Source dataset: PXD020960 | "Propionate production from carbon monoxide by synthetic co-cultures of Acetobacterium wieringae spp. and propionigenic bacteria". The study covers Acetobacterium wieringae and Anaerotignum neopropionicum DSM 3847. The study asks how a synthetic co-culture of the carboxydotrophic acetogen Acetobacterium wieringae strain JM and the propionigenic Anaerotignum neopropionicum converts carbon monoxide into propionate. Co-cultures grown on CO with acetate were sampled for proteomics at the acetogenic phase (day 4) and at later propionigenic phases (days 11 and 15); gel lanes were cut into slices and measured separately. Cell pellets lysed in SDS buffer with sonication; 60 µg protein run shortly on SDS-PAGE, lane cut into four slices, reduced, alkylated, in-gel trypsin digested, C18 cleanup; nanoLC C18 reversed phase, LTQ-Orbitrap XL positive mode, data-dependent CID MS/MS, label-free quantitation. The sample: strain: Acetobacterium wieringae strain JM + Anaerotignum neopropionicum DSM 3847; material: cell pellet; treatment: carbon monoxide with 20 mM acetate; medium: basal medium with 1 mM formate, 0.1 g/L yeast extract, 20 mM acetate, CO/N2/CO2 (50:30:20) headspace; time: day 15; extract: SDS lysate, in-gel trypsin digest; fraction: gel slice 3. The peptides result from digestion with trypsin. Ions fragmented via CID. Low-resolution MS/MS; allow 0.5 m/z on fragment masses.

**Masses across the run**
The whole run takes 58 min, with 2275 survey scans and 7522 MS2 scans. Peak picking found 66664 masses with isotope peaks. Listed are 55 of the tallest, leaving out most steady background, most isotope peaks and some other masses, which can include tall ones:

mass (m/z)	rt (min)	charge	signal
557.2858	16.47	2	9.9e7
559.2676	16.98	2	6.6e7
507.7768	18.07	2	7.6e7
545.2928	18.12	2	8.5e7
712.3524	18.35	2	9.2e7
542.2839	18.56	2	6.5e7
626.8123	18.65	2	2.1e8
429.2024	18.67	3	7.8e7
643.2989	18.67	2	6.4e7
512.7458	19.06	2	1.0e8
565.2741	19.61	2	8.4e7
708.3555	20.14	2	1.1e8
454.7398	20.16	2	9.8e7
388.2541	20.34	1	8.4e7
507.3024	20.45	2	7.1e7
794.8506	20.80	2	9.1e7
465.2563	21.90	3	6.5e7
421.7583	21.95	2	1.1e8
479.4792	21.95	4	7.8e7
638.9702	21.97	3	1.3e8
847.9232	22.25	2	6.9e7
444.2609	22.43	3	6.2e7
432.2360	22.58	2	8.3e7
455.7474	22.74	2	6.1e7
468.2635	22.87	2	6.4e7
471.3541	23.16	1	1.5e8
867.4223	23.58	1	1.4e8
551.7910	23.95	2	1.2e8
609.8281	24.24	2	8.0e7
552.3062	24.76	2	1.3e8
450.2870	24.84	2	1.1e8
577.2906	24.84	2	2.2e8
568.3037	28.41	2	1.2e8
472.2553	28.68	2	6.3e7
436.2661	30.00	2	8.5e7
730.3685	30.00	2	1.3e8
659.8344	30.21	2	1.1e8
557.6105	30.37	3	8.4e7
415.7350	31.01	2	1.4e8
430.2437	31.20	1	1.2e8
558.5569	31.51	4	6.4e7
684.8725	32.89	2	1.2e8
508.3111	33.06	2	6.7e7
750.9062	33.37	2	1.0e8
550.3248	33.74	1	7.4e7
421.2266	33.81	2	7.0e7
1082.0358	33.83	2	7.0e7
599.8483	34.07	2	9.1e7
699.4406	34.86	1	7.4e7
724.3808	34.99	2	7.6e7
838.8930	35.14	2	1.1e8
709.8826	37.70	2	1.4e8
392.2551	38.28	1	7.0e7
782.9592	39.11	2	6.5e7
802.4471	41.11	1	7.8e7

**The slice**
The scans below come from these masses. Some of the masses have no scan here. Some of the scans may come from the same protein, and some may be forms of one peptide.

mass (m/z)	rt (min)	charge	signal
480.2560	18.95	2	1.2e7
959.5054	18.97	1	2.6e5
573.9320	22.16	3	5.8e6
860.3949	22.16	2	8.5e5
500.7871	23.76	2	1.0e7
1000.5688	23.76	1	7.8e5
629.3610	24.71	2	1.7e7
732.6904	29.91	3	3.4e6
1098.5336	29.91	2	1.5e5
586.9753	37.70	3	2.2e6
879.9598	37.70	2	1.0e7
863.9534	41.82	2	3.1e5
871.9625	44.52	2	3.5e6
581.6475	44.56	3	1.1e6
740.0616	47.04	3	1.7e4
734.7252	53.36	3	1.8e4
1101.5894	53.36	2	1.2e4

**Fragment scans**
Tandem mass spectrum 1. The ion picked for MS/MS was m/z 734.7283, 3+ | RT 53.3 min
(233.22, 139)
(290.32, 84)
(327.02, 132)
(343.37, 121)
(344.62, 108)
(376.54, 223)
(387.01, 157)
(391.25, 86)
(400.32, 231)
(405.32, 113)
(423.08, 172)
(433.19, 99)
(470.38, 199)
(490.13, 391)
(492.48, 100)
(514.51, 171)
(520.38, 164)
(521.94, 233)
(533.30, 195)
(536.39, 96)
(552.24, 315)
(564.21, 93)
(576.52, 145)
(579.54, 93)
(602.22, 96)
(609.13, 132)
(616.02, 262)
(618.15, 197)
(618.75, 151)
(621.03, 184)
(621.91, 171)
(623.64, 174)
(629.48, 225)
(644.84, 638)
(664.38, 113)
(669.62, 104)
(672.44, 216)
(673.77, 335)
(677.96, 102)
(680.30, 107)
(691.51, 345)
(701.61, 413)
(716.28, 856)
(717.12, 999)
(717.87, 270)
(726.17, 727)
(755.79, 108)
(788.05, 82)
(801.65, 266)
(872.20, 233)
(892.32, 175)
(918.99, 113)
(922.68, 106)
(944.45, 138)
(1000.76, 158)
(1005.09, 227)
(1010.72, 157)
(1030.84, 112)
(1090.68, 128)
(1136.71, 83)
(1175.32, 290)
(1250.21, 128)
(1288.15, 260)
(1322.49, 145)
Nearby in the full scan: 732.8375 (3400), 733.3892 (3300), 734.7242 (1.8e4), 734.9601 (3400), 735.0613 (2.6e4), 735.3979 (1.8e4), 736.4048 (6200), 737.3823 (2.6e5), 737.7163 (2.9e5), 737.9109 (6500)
Candidate sequences: no confident match

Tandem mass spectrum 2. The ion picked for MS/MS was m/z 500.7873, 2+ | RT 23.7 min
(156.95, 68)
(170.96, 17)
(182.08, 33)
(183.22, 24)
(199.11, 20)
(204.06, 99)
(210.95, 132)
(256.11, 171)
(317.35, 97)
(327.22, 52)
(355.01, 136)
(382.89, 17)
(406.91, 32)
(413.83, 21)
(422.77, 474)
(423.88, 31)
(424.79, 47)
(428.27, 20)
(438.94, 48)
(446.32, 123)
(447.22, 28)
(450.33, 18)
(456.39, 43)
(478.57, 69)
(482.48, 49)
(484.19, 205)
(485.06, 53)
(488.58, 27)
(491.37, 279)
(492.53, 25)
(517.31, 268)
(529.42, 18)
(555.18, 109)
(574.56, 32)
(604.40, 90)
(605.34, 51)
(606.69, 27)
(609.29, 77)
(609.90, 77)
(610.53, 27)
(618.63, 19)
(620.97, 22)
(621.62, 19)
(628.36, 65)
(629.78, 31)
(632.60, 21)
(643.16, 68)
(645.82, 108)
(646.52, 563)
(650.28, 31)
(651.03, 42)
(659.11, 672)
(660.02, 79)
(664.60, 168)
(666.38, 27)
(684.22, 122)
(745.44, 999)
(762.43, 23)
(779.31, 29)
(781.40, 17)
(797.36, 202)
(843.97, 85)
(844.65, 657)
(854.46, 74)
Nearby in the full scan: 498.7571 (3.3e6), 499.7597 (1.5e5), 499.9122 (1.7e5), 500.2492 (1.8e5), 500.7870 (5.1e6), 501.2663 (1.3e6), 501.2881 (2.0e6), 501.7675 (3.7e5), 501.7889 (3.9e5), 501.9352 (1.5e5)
Candidate sequences: {"GVVVEAELGK": 0.99}
From: Fructose-bisphosphate aldolase (fba, A0A136WE92, Anaerotignum neopropionicum)
Identified fragments: 156.95: b2 | 204.06: y2 | 256.11: b3 | 317.35: y3 | 327.22: a4 | 355.01: b4 | 422.77: y8 2+ | 428.27: y4-H2O | 446.32: y4 | 447.22: y4 13C | 484.19: b5 | 485.06: b5 13C | 517.31: y5 | 555.18: b6 | 628.36: y6-H2O | 646.52: y6 | 666.38: b7-H2O | 684.22: b7 | 745.44: y7 | 779.31: b8-H2O | 797.36: b8 | 844.65: y8 | 854.46: b9

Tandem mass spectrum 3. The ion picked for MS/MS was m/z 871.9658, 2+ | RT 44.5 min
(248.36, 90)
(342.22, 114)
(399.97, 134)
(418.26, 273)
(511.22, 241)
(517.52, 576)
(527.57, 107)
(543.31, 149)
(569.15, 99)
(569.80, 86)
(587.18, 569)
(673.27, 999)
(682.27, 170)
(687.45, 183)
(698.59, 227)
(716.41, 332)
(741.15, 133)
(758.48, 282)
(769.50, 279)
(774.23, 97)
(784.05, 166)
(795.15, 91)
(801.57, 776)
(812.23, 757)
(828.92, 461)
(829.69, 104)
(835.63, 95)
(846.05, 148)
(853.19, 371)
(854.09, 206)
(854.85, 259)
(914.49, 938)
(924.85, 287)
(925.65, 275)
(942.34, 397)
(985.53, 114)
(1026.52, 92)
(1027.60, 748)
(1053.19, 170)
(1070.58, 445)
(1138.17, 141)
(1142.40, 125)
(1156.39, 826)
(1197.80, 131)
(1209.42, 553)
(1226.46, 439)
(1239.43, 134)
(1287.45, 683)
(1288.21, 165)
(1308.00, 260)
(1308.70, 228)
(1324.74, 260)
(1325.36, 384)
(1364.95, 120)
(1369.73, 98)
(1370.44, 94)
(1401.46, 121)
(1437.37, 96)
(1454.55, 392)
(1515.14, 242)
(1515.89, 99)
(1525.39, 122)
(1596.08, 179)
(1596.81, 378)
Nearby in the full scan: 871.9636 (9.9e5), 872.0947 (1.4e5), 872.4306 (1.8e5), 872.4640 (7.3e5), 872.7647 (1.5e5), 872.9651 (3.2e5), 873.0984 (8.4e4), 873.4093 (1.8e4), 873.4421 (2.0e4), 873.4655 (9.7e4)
Candidate sequences: {"NINNMEIIQGVVEAAK": 0.99}
From: Fructose-bisphosphate aldolase (fba, A0A136WE92, Anaerotignum neopropionicum)
Identified fragments: 342.22: b3 | 418.26: y4 | 517.52: y5 | 569.15: b5-H2O | 587.18: b5 | 673.27: y7 | 716.41: b6 | 758.48: y14 2+ | 801.57: y8 | 812.23: b7-NH3 | 914.49: y9 | 942.34: b8 | 1027.60: y10 | 1070.58: b9 | 1156.39: y11 | 1226.46: b11 | 1287.45: y12 | 1308.70: b12-NH3 | 1401.46: y13 | 1454.55: b13 | 1596.81: b15

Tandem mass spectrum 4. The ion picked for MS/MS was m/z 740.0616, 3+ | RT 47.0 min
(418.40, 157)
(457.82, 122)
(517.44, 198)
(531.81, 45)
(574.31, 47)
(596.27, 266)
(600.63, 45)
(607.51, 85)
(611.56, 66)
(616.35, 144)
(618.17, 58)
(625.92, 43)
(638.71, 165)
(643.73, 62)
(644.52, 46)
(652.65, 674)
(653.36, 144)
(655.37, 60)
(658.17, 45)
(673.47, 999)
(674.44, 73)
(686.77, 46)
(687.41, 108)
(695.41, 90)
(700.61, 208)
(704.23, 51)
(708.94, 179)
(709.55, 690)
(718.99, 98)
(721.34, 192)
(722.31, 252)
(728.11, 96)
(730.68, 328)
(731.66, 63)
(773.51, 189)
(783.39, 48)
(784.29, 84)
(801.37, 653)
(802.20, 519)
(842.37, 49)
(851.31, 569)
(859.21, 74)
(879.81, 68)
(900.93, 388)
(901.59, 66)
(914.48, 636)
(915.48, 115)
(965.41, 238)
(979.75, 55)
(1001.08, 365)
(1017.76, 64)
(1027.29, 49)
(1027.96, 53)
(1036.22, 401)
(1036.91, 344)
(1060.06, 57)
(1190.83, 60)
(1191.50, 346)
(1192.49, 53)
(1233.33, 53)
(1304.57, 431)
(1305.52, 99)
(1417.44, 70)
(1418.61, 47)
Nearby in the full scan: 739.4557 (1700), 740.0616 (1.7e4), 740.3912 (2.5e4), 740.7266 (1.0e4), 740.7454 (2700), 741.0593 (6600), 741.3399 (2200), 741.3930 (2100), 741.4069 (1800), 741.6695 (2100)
Relative to scan 3, this peptide measures about 475.25 Da heavier. The peaks in common include scan 3's y5, y7 and y9. Moved by the same mass: that scan's b6 to 1191.50 (b11 here).
Candidate sequences: {"AIGAFNINNM[+15.9949]EIIQGVVEAAK": 0.99}
From: Fructose-bisphosphate aldolase (fba, A0A136WE92, Anaerotignum neopropionicum)
Identified fragments: 457.82: y9 2+ | 517.44: y5 | 531.81: b10 2+ | 574.31: b6 | 596.27: b11 2+ | 616.35: y6 | 652.65: y12 2+ or b12 2+ | 655.37: y7-H2O | 673.47: y7 | 674.44: y7 13C | 687.41: b7 | 709.55: y13 2+ or b13 2+ | 773.51: b14 2+ | 784.29: b8-NH3 or y8-NH3 | 801.37: y8 or b8 | 842.37: b16-H2O 2+ | 851.31: b16 2+ | 900.93: b17 2+ | 914.48: y9 | 965.41: b18 2+ | 1001.08: b19 2+ | 1017.76: y19 2+ | 1036.22: b20 2+ | 1191.50: b11 | 1192.49: b11 13C | 1304.57: b12 | 1305.52: b12 13C

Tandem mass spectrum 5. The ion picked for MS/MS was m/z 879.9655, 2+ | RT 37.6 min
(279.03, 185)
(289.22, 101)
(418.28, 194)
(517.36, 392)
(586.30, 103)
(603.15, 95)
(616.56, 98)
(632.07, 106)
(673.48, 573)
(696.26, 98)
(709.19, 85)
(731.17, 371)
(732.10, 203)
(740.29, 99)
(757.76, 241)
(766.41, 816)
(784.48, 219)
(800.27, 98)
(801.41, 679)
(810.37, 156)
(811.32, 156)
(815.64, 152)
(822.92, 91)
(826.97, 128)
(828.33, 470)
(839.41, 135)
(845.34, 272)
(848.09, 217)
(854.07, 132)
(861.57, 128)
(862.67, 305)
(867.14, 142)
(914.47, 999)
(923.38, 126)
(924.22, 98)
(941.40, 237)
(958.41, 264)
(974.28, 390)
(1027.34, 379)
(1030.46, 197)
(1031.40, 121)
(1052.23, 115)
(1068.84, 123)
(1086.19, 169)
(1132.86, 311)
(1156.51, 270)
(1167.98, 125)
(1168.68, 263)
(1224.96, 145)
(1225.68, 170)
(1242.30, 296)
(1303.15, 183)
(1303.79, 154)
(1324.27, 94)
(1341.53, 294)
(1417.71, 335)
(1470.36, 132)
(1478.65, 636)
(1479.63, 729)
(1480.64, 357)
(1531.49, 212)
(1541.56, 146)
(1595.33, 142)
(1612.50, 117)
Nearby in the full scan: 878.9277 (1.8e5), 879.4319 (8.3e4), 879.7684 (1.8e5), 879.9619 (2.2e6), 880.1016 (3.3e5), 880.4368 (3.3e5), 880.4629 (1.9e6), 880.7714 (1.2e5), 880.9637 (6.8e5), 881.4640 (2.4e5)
Against scan 3, this peptide measures about 16.00 Da heavier. Recurring here: scan 3's y4, y5, y7, y8, y9, y10 and y11. Shifted by that mass, divided by the ion's charge: that scan's b5 to 603.15, b8 to 958.41, y12 to 1303.79, y13 to 1417.71, y14 2+ to 766.41.
Candidate sequences: {"NINNM[+15.9949]EIIQGVVEAAK": 0.90}
From: Fructose-bisphosphate aldolase (fba, A0A136WE92, Anaerotignum neopropionicum)
Identified fragments: 289.22: y3 | 418.28: y4 | 517.36: y5 | 586.30: b5-NH3 | 603.15: b5 | 616.56: y6 | 673.48: y7 | 766.41: y14 2+ | 801.41: y8 | 822.92: y15 2+ | 828.33: b7-NH3 | 845.34: b7 | 914.47: y9 | 941.40: b8-NH3 | 958.41: b8 | 1027.34: y10 | 1156.51: y11 | 1225.68: b11-NH3 | 1303.79: y12 | 1341.53: b12 | 1417.71: y13 | 1531.49: y14 | 1541.56: b14

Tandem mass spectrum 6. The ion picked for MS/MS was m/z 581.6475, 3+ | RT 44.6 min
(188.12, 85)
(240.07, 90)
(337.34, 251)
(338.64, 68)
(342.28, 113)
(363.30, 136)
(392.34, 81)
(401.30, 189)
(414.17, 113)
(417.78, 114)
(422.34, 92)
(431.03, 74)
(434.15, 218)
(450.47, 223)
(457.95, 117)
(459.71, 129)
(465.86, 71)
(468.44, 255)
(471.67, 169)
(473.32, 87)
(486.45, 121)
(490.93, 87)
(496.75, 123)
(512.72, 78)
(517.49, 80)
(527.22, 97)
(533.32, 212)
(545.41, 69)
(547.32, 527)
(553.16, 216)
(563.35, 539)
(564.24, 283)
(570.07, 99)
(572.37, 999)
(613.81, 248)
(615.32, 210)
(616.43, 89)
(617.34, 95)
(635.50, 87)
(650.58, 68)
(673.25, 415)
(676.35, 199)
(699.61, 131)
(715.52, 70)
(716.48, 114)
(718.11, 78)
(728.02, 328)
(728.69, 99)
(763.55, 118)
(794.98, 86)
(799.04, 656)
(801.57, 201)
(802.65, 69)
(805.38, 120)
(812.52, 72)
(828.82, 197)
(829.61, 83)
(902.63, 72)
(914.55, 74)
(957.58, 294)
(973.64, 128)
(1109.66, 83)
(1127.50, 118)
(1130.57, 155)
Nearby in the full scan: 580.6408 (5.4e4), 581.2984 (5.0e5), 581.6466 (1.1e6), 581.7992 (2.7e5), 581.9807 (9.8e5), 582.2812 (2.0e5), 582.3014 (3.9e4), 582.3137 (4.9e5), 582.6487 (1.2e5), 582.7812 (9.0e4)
The same neutral mass as scan 3, in a different charge state and at about the same time. Recurring here: that scan's b3, b6, y5, y7, y8 and y9.
Candidate sequences: {"NINNMEIIQGVVEAAK": 0.99}
From: Fructose-bisphosphate aldolase (fba, A0A136WE92, Anaerotignum neopropionicum)
Identified fragments: 337.34: y7 2+ | 342.28: b3 | 401.30: y8 2+ | 457.95: y9 2+ | 471.67: b8 2+ | 517.49: y5 | 613.81: b11 2+ | 673.25: y7 | 716.48: b6 | 728.02: b13 2+ | 763.55: b14 2+ | 799.04: b15 2+ | 801.57: y8 | 802.65: y8 13C | 812.52: b7-NH3 | 914.55: y9 | 1127.50: b10

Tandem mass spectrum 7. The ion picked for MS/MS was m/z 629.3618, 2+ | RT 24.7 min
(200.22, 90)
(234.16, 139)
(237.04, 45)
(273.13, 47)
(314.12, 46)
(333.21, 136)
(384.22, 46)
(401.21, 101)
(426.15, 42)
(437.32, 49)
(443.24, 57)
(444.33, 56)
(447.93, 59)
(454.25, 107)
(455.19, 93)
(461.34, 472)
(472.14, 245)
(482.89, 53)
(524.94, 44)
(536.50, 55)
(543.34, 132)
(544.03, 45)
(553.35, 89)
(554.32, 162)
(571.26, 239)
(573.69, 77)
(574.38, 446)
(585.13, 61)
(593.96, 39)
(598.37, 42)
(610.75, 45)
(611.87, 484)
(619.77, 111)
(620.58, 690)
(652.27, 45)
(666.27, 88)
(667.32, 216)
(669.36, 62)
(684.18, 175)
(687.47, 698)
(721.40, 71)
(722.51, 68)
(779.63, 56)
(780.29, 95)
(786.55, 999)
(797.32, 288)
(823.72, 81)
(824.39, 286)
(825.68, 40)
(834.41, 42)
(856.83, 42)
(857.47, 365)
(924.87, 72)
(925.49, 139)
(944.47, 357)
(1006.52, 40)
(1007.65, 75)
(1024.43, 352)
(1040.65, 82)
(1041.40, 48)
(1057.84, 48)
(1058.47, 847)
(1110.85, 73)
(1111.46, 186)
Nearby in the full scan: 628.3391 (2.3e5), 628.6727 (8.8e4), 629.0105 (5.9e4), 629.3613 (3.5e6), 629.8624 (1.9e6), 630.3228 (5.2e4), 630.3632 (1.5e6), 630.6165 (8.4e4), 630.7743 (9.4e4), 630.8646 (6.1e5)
Candidate sequences: {"AQNSAVILQVSK": 0.99}
From: Fructose-bisphosphate aldolase (fba, A0A136WE92, Anaerotignum neopropionicum)
Identified fragments: 200.22: b2 | 234.16: y2 | 314.12: b3 | 333.21: y3 | 384.22: b4-NH3 | 401.21: b4 | 443.24: y4-H2O | 454.25: b5-H2O | 461.34: y4 | 472.14: b5 | 543.34: a6 | 553.35: b6-H2O | 554.32: b6-NH3 | 571.26: b6 | 574.38: y5 | 593.96: y11 2+ | 620.58: parent-H2O 2+ | 666.27: b7-H2O | 667.32: b7-NH3 | 669.36: y6-H2O | 684.18: b7 | 687.47: y6 | 780.29: b8-NH3 | 786.55: y7 | 797.32: b8 | 857.47: y8 | 925.49: b9 | 944.47: y9 | 1006.52: b10-H2O | 1007.65: b10-NH3 | 1024.43: b10 | 1040.65: y10-H2O | 1058.47: y10 | 1111.46: b11

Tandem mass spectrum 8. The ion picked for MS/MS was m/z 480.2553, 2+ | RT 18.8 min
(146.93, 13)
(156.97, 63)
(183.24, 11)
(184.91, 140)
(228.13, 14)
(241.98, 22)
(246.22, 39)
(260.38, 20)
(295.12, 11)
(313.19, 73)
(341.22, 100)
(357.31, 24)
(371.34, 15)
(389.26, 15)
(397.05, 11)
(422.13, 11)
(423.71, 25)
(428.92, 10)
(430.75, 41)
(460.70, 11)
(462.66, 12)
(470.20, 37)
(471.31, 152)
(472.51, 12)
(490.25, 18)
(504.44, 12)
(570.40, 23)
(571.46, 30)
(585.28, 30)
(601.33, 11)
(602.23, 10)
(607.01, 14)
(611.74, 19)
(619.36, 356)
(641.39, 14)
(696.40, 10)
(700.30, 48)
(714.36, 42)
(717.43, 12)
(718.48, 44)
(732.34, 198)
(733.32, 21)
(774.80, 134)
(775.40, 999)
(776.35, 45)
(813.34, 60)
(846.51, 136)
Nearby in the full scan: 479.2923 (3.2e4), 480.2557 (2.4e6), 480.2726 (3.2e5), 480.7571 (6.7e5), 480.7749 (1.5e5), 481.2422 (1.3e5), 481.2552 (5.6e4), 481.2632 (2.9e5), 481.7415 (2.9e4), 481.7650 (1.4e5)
Candidate sequences: {"LAGVEDEVK": 0.99}
From: Fructose-bisphosphate aldolase (fba, A0A136WE92, Anaerotignum neopropionicum)
Identified fragments: 156.97: a2 | 184.91: b2 | 241.98: b3 | 246.22: y2 | 313.19: a4 | 341.22: b4 | 357.31: y3-H2O | 423.71: y8 2+ | 470.20: b5 | 471.31: parent-H2O 2+ | 585.28: b6 | 619.36: y5 | 700.30: y6-H2O | 714.36: b7 | 718.48: y6 | 775.40: y7 | 776.35: y7 13C | 813.34: b8 | 846.51: y8

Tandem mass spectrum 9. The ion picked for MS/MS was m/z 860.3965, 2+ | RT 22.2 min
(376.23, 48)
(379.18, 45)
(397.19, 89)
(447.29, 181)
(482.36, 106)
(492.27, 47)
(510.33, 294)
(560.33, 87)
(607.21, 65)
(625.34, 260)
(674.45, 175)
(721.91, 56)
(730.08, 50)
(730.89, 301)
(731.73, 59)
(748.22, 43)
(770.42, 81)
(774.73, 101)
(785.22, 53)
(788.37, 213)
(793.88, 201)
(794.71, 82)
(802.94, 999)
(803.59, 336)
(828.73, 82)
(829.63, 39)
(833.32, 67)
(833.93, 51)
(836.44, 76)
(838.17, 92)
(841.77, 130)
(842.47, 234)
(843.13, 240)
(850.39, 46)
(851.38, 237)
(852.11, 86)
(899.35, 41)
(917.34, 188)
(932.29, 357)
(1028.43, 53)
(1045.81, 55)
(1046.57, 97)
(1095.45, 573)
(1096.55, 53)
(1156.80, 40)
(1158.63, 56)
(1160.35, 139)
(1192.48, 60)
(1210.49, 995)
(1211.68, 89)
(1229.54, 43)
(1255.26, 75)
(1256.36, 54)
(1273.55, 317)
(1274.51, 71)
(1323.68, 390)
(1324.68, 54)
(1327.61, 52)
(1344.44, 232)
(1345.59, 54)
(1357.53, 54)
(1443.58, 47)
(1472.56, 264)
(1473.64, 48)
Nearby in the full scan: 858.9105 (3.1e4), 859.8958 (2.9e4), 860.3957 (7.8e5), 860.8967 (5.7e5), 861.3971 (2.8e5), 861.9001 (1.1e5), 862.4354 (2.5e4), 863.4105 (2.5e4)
Candidate sequences: {"DGSHLDYEENIAQTK": 0.99}
From: Fructose-bisphosphate aldolase (fba, A0A136WE92, Anaerotignum neopropionicum)
Identified fragments: 376.23: y3 | 379.18: b4-H2O | 397.19: b4 | 447.29: y4 | 482.36: a5 | 492.27: b5-H2O | 510.33: b5 | 560.33: y5 | 607.21: b6-H2O | 625.34: b6 | 674.45: y6 | 730.89: y12 2+ | 770.42: b7-H2O | 774.73: y13 2+ | 788.37: b7 | 793.88: y14-H2O 2+ | 802.94: y14 2+ | 803.59: y7 | 851.38: parent-H2O 2+ | 899.35: b8-H2O | 917.34: b8 | 932.29: y8 | 1028.43: b9-H2O | 1046.57: b9 | 1095.45: y9 | 1096.55: y9 13C | 1160.35: b10 | 1192.48: y10-H2O | 1210.49: y10 | 1211.68: y10 13C | 1273.55: b11 | 1274.51: b11 13C | 1323.68: y11 | 1324.68: y11 13C | 1327.61: b12-NH3 | 1344.44: b12 | 1345.59: b12 13C | 1443.58: y12-NH3 | 1472.56: b13 | 1473.64: b13 13C

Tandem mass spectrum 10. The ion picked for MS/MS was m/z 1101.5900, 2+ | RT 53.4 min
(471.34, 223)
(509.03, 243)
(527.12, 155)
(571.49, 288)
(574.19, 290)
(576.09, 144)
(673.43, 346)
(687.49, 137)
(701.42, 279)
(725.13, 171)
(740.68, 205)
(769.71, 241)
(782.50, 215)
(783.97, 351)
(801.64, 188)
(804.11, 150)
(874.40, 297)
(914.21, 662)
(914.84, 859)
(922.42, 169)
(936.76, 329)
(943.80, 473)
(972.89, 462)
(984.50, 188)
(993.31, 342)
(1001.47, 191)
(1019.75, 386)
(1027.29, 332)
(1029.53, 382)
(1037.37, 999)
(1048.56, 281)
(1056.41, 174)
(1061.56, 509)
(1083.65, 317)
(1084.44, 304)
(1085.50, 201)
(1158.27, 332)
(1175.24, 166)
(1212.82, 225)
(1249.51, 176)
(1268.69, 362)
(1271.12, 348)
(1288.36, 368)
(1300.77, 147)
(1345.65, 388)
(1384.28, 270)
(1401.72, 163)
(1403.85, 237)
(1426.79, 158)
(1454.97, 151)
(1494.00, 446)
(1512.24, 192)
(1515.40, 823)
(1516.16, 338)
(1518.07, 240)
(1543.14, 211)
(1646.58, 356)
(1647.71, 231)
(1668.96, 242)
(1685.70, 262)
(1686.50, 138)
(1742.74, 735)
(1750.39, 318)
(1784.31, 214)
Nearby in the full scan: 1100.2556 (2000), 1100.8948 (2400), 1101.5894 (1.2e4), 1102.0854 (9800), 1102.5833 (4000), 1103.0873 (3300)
Against scan 4, this peptide measures about 16.00 Da lighter. Shared peaks include scan 4's b6, y7 and y9. Moved by the same mass: scan 4's b11 to 1175.24, b12 to 1288.36.
Candidate sequences: {"AIGAFNINNMEIIQGVVEAAK": 0.75, "none of these": 0.25}
From: Fructose-bisphosphate aldolase (fba, A0A136WE92, Anaerotignum neopropionicum), if the peptide is right
Identified fragments: 574.19: b6 | 673.43: y7 | 701.42: y13 2+ | 914.21: y9 | 1027.29: y10 | 1175.24: b11 | 1288.36: b12 | 1401.72: y13 or b13 | 1515.40: y14 | 1685.70: b16 | 1742.74: y16

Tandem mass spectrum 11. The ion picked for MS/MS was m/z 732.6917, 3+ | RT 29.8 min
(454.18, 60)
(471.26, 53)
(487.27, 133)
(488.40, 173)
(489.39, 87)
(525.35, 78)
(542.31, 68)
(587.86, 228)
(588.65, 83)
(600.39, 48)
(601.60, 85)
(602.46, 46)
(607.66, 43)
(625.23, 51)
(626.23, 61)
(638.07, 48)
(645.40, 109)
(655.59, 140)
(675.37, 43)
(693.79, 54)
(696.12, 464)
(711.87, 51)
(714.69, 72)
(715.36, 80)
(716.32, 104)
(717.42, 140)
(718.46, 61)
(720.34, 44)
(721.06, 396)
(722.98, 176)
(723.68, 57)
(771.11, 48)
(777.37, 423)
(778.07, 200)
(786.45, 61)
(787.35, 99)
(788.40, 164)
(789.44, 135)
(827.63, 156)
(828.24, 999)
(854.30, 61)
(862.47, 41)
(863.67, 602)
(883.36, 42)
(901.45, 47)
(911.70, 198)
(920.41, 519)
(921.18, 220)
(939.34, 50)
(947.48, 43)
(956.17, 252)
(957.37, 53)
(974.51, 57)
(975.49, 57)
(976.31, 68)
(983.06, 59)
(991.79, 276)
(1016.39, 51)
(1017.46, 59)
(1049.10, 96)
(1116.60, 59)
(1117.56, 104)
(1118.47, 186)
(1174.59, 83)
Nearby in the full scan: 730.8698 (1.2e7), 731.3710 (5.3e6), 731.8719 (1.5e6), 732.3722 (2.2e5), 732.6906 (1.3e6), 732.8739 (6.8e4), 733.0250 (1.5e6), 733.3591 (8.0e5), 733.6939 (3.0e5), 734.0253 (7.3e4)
Candidate sequences: {"VDAANATYTDPDQAVDFVKR": 0.99}
From: Fructose-bisphosphate aldolase (fba, A0A136WE92, Anaerotignum neopropionicum)
Identified fragments: 471.26: b5 | 542.31: b6 | 587.86: y10 2+ | 625.23: b7-H2O | 626.23: b7-NH3 | 645.40: y11 2+ | 696.12: y12 2+ | 717.42: b14 2+ | 777.37: y13 2+ | 788.40: b8-H2O | 828.24: y14 2+ | 863.67: y15 2+ | 920.41: y16 2+ | 956.17: y17 2+ | 991.79: y18 2+ | 1049.10: y19 2+ | 1174.59: y10

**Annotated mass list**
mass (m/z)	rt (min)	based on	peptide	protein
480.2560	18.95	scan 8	LAGVEDEVK	fba
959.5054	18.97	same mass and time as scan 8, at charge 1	LAGVEDEVK	fba
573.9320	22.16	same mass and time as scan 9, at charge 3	DGSHLDYEENIAQTK	fba
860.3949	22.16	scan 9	DGSHLDYEENIAQTK	fba
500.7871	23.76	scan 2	GVVVEAELGK	fba
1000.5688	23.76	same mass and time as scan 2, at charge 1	GVVVEAELGK	fba
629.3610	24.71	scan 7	AQNSAVILQVSK	fba
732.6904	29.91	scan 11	VDAANATYTDPDQAVDFVKR	fba
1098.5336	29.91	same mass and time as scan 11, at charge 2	VDAANATYTDPDQAVDFVKR	fba
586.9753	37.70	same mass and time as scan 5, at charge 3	NINNM[+15.9949]EIIQGVVEAAK	fba
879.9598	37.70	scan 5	NINNM[+15.9949]EIIQGVVEAAK	fba
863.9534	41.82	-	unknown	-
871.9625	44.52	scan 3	NINNMEIIQGVVEAAK	fba
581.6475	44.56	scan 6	NINNMEIIQGVVEAAK	fba
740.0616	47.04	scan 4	AIGAFNINNM[+15.9949]EIIQGVVEAAK	fba
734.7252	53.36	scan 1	unknown	-
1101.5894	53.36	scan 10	AIGAFNINNMEIIQGVVEAAK (uncertain)	fba, if the peptide is right

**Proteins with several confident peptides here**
- Scans 2, 3, 4, 5, 6, 7, 8, 9 and 11: 7 peptides of Fructose-bisphosphate aldolase (fba, A0A136WE92, Anaerotignum neopropionicum). These scans cover residues 19-51, 104-118 and 128-166 of its 315 residues. Scan 10 may belong here too.